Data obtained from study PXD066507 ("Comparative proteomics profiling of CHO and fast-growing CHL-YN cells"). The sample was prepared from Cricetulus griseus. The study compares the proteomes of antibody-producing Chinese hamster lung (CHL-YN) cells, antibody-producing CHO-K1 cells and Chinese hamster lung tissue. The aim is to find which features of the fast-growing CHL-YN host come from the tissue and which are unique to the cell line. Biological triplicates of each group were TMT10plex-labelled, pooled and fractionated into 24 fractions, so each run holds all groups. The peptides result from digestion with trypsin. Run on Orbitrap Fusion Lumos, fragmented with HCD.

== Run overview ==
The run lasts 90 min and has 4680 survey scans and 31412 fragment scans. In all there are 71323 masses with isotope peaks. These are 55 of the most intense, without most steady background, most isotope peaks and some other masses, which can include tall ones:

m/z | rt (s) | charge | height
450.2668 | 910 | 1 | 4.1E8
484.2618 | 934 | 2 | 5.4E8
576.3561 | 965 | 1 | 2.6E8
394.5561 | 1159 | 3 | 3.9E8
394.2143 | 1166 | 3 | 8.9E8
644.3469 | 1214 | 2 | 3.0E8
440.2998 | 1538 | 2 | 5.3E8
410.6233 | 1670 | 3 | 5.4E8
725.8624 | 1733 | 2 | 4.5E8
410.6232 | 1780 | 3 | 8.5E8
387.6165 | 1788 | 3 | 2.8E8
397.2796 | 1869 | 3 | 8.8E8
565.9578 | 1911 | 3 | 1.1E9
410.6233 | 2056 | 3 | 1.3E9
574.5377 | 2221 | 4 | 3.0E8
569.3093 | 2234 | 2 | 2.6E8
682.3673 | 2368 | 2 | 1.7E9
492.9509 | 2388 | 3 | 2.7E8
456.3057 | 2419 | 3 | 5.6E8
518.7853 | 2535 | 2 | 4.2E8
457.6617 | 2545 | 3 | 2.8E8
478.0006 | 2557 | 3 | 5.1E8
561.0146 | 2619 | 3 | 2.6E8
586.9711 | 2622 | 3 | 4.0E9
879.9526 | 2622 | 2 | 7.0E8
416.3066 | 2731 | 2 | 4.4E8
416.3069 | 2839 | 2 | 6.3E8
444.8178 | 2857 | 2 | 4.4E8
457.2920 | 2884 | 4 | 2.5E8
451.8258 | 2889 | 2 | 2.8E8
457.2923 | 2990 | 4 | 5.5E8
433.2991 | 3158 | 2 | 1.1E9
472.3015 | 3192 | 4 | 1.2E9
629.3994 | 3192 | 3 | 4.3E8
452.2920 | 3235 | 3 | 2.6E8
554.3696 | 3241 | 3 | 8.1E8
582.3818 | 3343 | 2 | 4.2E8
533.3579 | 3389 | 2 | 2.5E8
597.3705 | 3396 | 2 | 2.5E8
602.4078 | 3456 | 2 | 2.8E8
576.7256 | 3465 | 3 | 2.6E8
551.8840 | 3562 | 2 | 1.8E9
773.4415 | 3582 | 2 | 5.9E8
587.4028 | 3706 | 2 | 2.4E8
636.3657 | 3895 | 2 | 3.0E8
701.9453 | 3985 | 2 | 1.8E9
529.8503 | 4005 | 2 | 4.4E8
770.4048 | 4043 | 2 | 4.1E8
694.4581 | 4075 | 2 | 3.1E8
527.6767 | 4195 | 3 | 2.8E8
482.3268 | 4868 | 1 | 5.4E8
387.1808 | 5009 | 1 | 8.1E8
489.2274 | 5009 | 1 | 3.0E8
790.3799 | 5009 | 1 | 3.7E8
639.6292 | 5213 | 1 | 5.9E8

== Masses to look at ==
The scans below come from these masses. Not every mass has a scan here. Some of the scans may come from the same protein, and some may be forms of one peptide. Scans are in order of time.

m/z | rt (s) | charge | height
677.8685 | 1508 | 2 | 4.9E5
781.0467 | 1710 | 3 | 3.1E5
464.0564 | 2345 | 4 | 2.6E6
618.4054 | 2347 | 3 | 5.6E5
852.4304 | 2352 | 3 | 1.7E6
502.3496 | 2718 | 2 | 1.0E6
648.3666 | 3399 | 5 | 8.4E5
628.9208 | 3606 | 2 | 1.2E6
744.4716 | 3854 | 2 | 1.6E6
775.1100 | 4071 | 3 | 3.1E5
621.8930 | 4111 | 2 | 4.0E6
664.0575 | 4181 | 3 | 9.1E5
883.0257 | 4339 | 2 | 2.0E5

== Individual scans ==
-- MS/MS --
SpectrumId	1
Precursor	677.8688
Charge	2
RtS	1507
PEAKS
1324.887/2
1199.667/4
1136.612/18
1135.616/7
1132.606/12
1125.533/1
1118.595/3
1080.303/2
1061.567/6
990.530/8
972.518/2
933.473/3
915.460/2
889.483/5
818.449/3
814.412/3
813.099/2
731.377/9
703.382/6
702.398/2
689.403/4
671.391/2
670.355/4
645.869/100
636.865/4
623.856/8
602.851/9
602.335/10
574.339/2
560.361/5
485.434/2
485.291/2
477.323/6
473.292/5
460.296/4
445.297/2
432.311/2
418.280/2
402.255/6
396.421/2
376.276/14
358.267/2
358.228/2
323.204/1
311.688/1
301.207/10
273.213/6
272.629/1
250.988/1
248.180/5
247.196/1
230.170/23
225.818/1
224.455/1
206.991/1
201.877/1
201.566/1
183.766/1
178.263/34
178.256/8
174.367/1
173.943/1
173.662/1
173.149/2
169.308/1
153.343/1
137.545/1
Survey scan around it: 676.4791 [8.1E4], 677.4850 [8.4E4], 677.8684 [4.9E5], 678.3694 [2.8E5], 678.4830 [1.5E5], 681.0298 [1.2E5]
Proposed sequence: (tmt)-ATAEEM(ox)TK(tmt) (firm)
From: Histone deacetylase 2 (Hdac2, A0A9J7FE54)
Fragment ions: 230.170 intact tag; 273.213 a1; 301.207 b1; 358.267 y1-18; 376.276 y1; 402.255 b2; 445.297 a3; 460.296 y2-17; 473.292 b3; 477.323 y2; 560.361 y3-64; 574.339 a4; 602.335 b4; 645.869 parent-64^2; 689.403 y4-64; 703.382 a5; 731.377 b5; 814.412 b6-64; 818.449 y5-64; 889.483 y6-64; 915.460 b7-64; 990.530 y7-64

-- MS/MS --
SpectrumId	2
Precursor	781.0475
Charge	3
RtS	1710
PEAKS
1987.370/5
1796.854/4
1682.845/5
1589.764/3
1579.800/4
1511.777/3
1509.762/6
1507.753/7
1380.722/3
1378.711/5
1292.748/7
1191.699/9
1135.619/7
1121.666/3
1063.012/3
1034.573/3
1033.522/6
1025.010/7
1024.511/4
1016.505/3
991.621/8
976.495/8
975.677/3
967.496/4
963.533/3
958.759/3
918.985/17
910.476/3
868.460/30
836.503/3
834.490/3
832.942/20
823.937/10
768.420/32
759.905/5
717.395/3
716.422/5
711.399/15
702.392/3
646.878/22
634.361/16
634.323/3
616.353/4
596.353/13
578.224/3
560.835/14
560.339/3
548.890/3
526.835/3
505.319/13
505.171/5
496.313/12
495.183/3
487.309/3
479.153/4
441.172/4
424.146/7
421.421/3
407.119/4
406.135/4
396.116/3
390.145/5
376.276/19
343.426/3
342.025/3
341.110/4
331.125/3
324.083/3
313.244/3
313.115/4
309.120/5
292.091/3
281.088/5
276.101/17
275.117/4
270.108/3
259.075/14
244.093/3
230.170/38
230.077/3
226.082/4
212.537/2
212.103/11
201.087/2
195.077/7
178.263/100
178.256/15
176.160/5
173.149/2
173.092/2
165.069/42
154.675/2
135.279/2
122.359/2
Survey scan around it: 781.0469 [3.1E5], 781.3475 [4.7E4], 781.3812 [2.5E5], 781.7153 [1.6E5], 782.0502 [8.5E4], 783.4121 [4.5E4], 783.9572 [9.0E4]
Proposed sequence: M(ox)QNDTAENETAEK(tmt)EEK(tmt) (firm)
From: Caldesmon 1 (A0A8C2LVJ0)
Fragment ions: 173.092 internal TA; 201.087 internal AE; 212.103 b2-64; 226.082 internal EN-18; 230.077 internal ND; 230.170 intact tag; 244.093 internal EN; 259.075 b2-17; 276.101 b2; 313.115 internal NDT-18; 331.125 internal NDT; 376.276 y1; 390.145 b3; 441.172 b4-64; 487.309 y2-18; 496.313 y4^2; 505.171 b4; 505.319 y2; 560.835 y5^2; 596.353 y6^2; 616.353 y3-18; 634.361 y3; 646.878 y7^2; 702.392 y8-18^2; 711.399 y8^2; 759.905 y9-17^2; 768.420 y9^2; 823.937 y10-18^2; 832.942 y10^2; 868.460 y11^2; 910.476 y12-17^2; 918.985 y12^2; 967.496 y13-18^2; 976.495 y13^2; 991.621 y4; 1024.511 y14-18^2; 1025.010 y14-17^2; 1033.522 y14^2; 1191.699 y6; 1292.748 y7

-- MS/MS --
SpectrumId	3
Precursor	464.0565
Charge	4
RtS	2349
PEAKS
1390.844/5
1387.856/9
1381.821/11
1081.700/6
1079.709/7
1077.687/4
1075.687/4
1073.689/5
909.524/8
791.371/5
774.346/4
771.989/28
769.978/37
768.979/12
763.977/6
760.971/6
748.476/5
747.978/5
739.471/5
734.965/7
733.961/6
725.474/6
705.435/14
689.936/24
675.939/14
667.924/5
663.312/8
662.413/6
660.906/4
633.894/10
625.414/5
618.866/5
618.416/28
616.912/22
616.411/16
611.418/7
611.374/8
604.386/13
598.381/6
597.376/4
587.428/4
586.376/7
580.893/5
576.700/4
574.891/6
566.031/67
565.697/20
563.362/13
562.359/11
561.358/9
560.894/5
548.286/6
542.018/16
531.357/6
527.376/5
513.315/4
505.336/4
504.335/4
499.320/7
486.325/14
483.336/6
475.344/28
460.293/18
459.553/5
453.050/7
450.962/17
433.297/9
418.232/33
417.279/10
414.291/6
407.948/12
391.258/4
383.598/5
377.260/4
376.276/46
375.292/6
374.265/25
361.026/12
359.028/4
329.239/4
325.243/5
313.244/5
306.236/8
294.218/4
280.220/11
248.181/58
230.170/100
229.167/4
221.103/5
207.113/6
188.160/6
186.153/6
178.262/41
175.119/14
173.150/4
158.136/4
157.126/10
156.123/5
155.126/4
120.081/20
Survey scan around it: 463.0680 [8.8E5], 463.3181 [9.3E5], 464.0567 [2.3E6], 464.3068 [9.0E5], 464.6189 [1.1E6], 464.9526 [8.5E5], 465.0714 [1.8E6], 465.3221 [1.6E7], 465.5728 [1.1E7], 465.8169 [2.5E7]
Proposed sequence: (tmt)-K(tmt)K(tmt)GFTEVK(tmt) (firm)
From: Caldesmon 1 (A0A8C2LVJ0)
Fragment ions: 120.081 imm. F; 230.170 intact tag; 294.218 b1^2; 376.276 y1; 383.598 b4^3; 417.279 b5^3; 459.553 parent-18^4; 460.293 b6^3; 475.344 y2; 562.359 internal K(tmt)GF; 574.891 b4^2; 586.376 y3-18; 587.428 b1; 604.386 y3; 616.411 b5-18^2; 616.912 b5-18^2 iso1; 625.414 b5^2; 633.894 y7^2; 689.936 b6^2; 705.435 y4; 739.471 b7^2; 909.524 y6

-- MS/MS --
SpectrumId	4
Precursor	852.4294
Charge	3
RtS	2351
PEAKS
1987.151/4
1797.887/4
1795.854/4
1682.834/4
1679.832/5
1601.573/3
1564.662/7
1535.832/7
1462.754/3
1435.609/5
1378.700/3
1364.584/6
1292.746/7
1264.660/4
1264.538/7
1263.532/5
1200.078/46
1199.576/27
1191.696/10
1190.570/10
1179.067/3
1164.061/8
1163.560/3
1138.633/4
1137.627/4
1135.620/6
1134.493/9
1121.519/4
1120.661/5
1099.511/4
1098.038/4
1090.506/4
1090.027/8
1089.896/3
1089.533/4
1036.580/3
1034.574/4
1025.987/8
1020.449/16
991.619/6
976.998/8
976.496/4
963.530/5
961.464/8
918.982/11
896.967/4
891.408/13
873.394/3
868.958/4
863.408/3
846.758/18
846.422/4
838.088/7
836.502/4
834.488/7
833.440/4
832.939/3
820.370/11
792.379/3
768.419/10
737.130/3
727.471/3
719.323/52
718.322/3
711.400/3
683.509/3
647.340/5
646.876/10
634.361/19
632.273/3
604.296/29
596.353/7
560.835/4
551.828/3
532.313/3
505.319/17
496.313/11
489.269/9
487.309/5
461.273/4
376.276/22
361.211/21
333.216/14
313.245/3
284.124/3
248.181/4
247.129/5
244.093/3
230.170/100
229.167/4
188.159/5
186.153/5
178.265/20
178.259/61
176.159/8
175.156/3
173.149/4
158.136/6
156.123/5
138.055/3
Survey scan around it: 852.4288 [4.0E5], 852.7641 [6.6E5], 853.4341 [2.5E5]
Relative to scan 2, this peptide measures about 214.15 Da heavier. The peaks in common include that scan's y6^2, y7, y7^2, y8^2, y9^2, y10^2, y12^2 and y13^2. Shifted by that mass: that scan's b3 to 604.296, b4 to 719.323.
Proposed sequence: (tmt)-MQN(deam)DTAENETAEK(tmt)EEK(tmt) (firm)
From: Caldesmon 1 (A0A8C2LVJ0)
Fragment ions: 230.170 intact tag; 244.093 internal QN(deam); 333.216 a1; 361.211 b1; 376.276 y1; 461.273 a2; 487.309 y2-18; 489.269 b2; 496.313 y4^2; 505.319 y2; 551.828 y5-18^2; 560.835 y5^2; 596.353 y6^2; 604.296 b3; 634.361 y3; 646.876 y7^2; 711.400 y8^2; 719.323 b4; 768.419 y9^2; 792.379 a5; 820.370 b5; 832.939 y10^2; 833.440 y10^2 iso1; 846.422 parent-18^3; 846.758 parent-17^3; 863.408 a6; 873.394 b6-18; 891.408 b6; 918.982 y12^2; 961.464 b13^2; 976.496 y13^2; 976.998 y13^2 iso1; 991.619 y4; 1020.449 b7; 1025.987 b14^2; 1089.533 y15-17^2; 1090.027 y15-17^2 iso1; 1090.506 b15^2; 1098.038 y15^2; 1120.661 y5; 1134.493 b8; 1191.696 y6; 1263.532 b9; 1264.538 b9 iso1; 1292.746 y7; 1364.584 b10; 1435.609 b11; 1535.832 y9; 1564.662 b12

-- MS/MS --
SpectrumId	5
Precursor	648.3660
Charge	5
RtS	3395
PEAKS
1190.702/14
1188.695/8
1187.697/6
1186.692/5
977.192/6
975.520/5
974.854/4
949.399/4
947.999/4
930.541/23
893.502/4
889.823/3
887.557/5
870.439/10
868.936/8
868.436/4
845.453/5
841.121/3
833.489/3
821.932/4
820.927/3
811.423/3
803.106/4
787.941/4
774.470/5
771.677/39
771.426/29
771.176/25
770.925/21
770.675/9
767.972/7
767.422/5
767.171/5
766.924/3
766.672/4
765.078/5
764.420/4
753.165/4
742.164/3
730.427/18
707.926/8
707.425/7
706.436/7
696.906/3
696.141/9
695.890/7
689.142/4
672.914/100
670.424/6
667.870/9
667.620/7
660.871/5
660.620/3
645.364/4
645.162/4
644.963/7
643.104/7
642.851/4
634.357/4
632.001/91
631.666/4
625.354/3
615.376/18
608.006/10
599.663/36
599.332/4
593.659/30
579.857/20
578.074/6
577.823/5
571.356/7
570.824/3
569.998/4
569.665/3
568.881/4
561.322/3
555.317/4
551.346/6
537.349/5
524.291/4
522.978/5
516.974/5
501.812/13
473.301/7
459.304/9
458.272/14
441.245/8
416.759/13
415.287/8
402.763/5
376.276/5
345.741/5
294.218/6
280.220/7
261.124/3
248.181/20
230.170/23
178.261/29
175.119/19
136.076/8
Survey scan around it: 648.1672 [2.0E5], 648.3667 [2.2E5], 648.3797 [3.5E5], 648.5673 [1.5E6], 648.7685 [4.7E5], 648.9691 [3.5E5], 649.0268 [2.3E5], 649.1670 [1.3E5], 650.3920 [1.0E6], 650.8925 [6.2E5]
Proposed sequence: (tmt)-K(tmt)MNLGVGAYRDDN(deam)GK(tmt)PYVLPSVR (firm)
From: Aspartate aminotransferase (A0A8C2MQQ8)
Fragment ions: 136.076 imm. Y; 175.119 y1; 230.170 intact tag; 261.124 internal PY; 294.218 b1^2; 415.287 internal GK(tmt); 416.759 b3^2; 441.245 y4-17; 458.272 y4; 473.301 b4^2; 501.812 b5^2; 516.974 b10^3; 551.346 b6^2; 555.317 b11^3; 571.356 y5; 579.857 b7^2; 593.659 b12^3; 615.376 b8^2; 632.001 b13^3; 644.963 parent-17^5; 645.162 parent-17^5 iso1; 645.364 parent-17^5 iso2; 670.424 y6; 672.914 y10^2; 696.906 b9^2; 730.427 y11^2; 765.078 y19^3; 787.941 y12^2; 833.489 y7; 845.453 y13^2; 889.823 b18^3; 930.541 y8

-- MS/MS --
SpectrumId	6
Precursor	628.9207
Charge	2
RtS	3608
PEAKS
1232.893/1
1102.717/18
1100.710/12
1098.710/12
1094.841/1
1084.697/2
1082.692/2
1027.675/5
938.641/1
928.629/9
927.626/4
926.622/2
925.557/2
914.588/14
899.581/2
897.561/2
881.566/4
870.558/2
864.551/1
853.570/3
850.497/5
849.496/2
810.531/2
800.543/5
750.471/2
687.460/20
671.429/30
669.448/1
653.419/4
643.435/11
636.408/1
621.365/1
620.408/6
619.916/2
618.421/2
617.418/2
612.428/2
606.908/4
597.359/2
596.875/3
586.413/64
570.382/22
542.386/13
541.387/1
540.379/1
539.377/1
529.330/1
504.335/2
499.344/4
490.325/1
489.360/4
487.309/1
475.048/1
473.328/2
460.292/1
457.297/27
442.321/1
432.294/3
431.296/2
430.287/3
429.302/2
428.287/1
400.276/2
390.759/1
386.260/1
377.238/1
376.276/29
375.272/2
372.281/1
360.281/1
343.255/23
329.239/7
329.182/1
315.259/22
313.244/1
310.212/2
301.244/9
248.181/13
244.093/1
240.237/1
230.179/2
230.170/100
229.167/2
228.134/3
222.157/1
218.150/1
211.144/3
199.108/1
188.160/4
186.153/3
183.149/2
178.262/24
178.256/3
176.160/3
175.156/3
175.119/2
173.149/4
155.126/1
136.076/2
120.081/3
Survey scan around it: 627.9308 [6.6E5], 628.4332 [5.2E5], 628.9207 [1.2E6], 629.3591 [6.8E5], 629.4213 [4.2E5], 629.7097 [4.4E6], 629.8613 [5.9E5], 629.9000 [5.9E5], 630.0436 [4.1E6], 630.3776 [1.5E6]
Proposed sequence: (tmt)-INLTPLK(tmt) (firm)
From: Chromatin assembly factor 1 subunit B (Chaf1b, A0A9J7G1Q4)
Fragment ions: 183.149 internal PL-28; 199.108 internal TP; 211.144 internal PL; 228.134 internal NL; 230.170 intact tag; 315.259 a1; 329.182 internal NLT; 343.255 b1; 376.276 y1; 429.302 a2; 457.297 b2; 489.360 y2; 542.386 a3; 570.382 b3; 586.413 y3; 619.916 parent-18^2; 620.408 parent-17^2; 643.435 a4; 653.419 b4-18; 669.448 y4-18; 671.429 b4; 687.460 y4; 750.471 b5-18; 800.543 y5; 853.570 a6; 881.566 b6; 897.561 y6-17; 914.588 y6

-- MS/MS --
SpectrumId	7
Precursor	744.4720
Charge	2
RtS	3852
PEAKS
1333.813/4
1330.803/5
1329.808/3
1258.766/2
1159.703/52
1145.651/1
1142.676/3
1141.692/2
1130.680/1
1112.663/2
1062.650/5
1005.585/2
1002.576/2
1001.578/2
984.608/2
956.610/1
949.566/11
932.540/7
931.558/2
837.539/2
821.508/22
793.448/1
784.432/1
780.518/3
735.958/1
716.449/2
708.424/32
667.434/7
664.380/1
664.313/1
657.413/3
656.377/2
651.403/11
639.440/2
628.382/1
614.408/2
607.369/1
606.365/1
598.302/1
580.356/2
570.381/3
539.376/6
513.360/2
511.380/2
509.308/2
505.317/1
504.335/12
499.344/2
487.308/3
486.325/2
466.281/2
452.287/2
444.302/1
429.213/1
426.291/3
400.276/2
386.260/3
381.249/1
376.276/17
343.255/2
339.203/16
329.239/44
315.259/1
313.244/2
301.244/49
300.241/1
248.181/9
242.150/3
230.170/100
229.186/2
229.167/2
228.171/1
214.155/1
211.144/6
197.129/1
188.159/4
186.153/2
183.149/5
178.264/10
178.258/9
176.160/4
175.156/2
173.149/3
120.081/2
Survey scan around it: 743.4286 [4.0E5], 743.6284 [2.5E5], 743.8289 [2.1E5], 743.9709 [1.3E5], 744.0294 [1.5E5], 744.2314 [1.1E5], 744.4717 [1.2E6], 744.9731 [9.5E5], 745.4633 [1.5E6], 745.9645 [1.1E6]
Proposed sequence: (tmt)-VPLQLGFQK(tmt) (firm)
From: Lipocalin 2 (I79_021008, G3IBI7)
Fragment ions: 120.081 imm. F; 183.149 internal PL-28; 211.144 internal PL; 214.155 internal LQ-28; 230.170 intact tag; 242.150 internal LQ; 301.244 a1; 329.239 b1; 339.203 internal PLQ; 376.276 y1; 426.291 b2; 452.287 internal PLQL; 486.325 y2-18; 487.308 y2-17; 504.335 y2; 509.308 internal PLQLG; 511.380 a3; 539.376 b3; 580.356 y8^2; 639.440 a4; 651.403 y3; 656.377 internal PLQLGF; 667.434 b4; 708.424 y4; 735.958 parent-17^2; 780.518 b5; 821.508 y5; 837.539 b6; 932.540 y6-17; 949.566 y6; 956.610 a7; 984.608 b7; 1062.650 y7; 1112.663 b8; 1142.676 y8-17; 1159.703 y8

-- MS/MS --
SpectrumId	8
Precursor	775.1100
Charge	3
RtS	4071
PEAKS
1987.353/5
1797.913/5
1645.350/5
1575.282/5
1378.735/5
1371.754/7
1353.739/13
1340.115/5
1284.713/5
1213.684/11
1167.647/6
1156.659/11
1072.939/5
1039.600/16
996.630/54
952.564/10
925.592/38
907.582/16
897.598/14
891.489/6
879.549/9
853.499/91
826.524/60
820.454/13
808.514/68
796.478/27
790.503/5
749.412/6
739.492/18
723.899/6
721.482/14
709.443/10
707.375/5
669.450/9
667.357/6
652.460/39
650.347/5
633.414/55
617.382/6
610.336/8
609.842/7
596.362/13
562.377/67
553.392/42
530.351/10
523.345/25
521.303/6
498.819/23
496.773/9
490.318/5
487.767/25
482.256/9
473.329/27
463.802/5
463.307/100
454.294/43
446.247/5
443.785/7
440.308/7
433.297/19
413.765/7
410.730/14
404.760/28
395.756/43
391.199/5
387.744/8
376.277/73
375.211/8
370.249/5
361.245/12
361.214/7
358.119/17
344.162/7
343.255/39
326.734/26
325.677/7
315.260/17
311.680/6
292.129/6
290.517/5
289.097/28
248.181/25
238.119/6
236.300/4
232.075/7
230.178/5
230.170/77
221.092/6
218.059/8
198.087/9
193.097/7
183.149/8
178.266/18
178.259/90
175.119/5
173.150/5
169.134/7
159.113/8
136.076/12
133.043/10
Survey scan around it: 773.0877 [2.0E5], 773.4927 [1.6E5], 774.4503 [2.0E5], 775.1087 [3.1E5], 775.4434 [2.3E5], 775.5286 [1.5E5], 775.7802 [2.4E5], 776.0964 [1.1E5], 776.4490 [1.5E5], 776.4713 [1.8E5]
Proposed sequence: (tmt)-LPIVSSVAC(cam)GASVGYAVSK(tmt) (firm)
From: Regulator of chromosome condensation (Rcc1, A0A9J7JUE9)
Fragment ions: 133.043 imm. C(cam); 136.076 imm. Y; 193.097 internal GY-28; 218.059 internal C(cam)G; 221.092 internal GY; 230.170 intact tag; 232.075 internal AC(cam); 289.097 internal AC(cam)G; 292.129 internal GYA; 315.260 a1; 343.255 b1; 376.277 y1; 391.199 internal VGYA; 440.308 b2; 463.307 y2; 553.392 b3; 562.377 y3; 633.414 y4; 652.460 b4; 721.482 b5-18; 739.492 b5; 796.478 y5; 808.514 b6-18; 826.524 b6; 853.499 y6; 897.598 a7; 907.582 b7-18; 925.592 b7; 952.564 y7; 996.630 b8; 1039.600 y8; 1156.659 b9; 1167.647 y10; 1213.684 b10; 1284.713 b11; 1353.739 b12-18; 1371.754 b12

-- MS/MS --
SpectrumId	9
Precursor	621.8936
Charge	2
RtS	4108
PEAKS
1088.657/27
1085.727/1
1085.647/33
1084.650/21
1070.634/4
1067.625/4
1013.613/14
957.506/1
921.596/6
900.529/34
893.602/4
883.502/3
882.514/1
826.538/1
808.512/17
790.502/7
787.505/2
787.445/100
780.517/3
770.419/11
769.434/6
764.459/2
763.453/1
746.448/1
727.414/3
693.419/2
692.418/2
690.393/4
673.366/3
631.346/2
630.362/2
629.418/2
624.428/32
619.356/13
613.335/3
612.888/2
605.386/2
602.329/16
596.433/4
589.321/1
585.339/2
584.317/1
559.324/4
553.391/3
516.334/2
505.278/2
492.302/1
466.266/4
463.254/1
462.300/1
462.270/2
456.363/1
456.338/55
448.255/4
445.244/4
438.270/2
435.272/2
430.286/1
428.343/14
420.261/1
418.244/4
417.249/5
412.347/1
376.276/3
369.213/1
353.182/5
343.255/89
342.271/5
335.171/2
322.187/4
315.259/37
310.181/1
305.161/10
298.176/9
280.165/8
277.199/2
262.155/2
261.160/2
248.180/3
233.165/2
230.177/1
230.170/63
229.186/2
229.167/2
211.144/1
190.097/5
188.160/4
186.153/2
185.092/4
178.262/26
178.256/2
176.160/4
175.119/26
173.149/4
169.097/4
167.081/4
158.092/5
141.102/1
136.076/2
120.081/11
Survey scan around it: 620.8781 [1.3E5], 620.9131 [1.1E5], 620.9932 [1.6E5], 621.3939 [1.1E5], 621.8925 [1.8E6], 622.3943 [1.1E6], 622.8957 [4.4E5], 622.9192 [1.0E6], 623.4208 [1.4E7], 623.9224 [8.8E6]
Proposed sequence: (tmt)-LIPAPSLFR (firm)
From: Lipocalin 2 (I79_021008, G3IBI7)
Fragment ions: 120.081 imm. F; 141.102 internal PA-28; 158.092 y1-17; 167.081 internal PS-18; 169.097 internal PA; 175.119 y1; 185.092 internal PS; 211.144 internal IP; 230.170 intact tag; 233.165 internal LF-28; 261.160 internal LF; 280.165 internal PSL-18; 298.176 internal PSL; 305.161 y2-17; 310.181 y5^2; 315.259 a1; 322.187 y2; 343.255 b1; 353.182 internal PAPS; 369.213 internal APSL; 418.244 y3-17; 428.343 a2; 435.272 y3; 445.244 internal PSLF; 456.338 b2; 466.266 internal PAPSL; 505.278 y4-17; 553.391 b3; 596.433 a4; 602.329 y5-17; 612.888 parent-18^2; 613.335 internal PAPSLF; 619.356 y5; 624.428 b4; 673.366 y6-17; 690.393 y6; 769.434 y7-18; 770.419 y7-17; 780.517 a6; 787.445 y7; 790.502 b6-18; 808.512 b6; 882.514 y8-18; 883.502 y8-17; 893.602 a7; 900.529 y8; 921.596 b7

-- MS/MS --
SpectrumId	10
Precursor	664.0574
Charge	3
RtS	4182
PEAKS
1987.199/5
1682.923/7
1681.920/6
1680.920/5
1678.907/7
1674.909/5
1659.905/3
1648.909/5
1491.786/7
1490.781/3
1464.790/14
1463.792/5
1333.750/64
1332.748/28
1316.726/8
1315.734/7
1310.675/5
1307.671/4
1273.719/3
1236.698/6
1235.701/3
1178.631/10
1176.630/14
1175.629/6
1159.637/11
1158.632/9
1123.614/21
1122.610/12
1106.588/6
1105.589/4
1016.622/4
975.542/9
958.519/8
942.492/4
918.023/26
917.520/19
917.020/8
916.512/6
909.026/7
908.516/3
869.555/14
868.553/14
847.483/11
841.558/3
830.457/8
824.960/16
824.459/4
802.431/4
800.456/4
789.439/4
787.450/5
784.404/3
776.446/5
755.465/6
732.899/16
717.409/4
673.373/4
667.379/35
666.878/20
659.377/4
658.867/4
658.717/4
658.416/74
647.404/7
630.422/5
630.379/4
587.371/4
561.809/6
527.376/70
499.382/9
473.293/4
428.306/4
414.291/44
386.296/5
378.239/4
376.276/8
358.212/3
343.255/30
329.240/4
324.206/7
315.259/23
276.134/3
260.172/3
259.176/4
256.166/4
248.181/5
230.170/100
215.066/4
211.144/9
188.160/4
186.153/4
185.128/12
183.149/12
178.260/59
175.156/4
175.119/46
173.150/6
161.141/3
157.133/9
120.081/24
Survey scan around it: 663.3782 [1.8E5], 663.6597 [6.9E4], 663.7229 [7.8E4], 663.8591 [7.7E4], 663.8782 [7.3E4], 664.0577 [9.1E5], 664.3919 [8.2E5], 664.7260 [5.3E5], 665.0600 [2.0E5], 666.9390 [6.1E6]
Proposed sequence: (tmt)-IALMPLFQAEK(tmt)DR (firm)
From: NADH dehydrogenase [ubiquinone] 1 alpha subcomplex subunit 13 (Ndufa13, A0A9J7JCA1)
Fragment ions: 120.081 imm. F; 157.133 internal AL-28; 175.119 y1; 183.149 internal PL-28; 185.128 internal AL; 211.144 internal PL; 230.170 intact tag; 276.134 internal FQ; 315.259 a1; 324.206 y3^2; 343.255 b1; 358.212 internal PLF; 386.296 a2; 414.291 b2; 473.293 internal K(tmt)D; 499.382 a3; 527.376 b3; 561.809 y7^2; 630.379 y3-17; 630.422 a4; 647.404 y3; 658.416 b4; 666.878 y9^2; 673.373 internal AEK(tmt)D; 755.465 b5; 776.446 y4; 824.459 y12^2; 830.457 y5-17; 847.483 y5; 868.553 b6; 869.555 b6 iso1; 958.519 y6-17; 975.542 y6; 1105.589 y7-17; 1122.610 y7; 1235.701 y8; 1332.748 y9; 1463.792 y10

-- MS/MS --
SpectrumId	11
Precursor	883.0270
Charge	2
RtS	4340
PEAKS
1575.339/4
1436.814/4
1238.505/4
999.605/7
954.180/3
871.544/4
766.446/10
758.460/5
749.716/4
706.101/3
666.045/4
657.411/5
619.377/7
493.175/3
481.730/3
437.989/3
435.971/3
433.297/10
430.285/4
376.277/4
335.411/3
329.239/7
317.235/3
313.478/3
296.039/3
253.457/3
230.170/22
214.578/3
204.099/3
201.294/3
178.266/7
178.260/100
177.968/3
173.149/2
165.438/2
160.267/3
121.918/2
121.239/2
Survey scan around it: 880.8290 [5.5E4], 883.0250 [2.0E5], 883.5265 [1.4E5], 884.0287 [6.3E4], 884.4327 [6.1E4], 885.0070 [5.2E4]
Proposed sequence: (tmt)-VTLNTLQFWGK(tmt) (firm)
From: Chromatin assembly factor 1 subunit B (Chaf1b, A0A9J7G1Q4)
Fragment ions: 230.170 intact tag; 329.239 b1; 376.277 y1; 430.285 b2; 433.297 y2; 619.377 y3; 657.411 b4; 758.460 b5; 766.446 y4; 871.544 b6; 999.605 b7; 1436.814 y10

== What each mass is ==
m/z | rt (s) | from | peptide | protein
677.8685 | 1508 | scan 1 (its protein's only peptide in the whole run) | (tmt)-ATAEEM(ox)TK(tmt) | Hdac2 (rests on one peptide)
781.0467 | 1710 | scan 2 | M(ox)QNDTAENETAEK(tmt)EEK(tmt) | Caldesmon 1 (A0A8C2LVJ0)
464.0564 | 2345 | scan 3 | (tmt)-K(tmt)K(tmt)GFTEVK(tmt) | Caldesmon 1 (A0A8C2LVJ0)
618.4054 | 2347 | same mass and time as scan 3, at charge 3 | (tmt)-K(tmt)K(tmt)GFTEVK(tmt) | Caldesmon 1 (A0A8C2LVJ0)
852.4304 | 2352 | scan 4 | (tmt)-MQN(deam)DTAENETAEK(tmt)EEK(tmt) | Caldesmon 1 (A0A8C2LVJ0)
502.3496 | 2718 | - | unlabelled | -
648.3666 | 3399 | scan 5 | (tmt)-K(tmt)MNLGVGAYRDDN(deam)GK(tmt)PYVLPSVR | Aspartate aminotransferase (A0A8C2MQQ8)
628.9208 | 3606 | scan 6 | (tmt)-INLTPLK(tmt) | Chaf1b
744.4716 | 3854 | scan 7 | (tmt)-VPLQLGFQK(tmt) | Lipocalin 2 (G3IBI7)
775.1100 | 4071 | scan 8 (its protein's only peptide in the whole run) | (tmt)-LPIVSSVAC(cam)GASVGYAVSK(tmt) | Rcc1 (rests on one peptide)
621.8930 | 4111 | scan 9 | (tmt)-LIPAPSLFR | Lipocalin 2 (G3IBI7)
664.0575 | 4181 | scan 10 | (tmt)-IALMPLFQAEK(tmt)DR | Ndufa13
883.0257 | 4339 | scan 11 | (tmt)-VTLNTLQFWGK(tmt) | Chaf1b

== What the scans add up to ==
- Scans 2, 3 and 4: 2 peptides of Caldesmon 1 (A0A8C2LVJ0). These scans cover residues 137-152 and 421-428 of its 764 residues.
- Scans 6 and 11: 2 peptides of Chromatin assembly factor 1 subunit B (Chaf1b, A0A9J7G1Q4). These scans cover residues 491-501 and 507-513 of its 699 residues.
- Scans 7 and 9: 2 peptides of Lipocalin 2 (I79_021008, G3IBI7). These scans cover residues 27-44 of its 229 residues.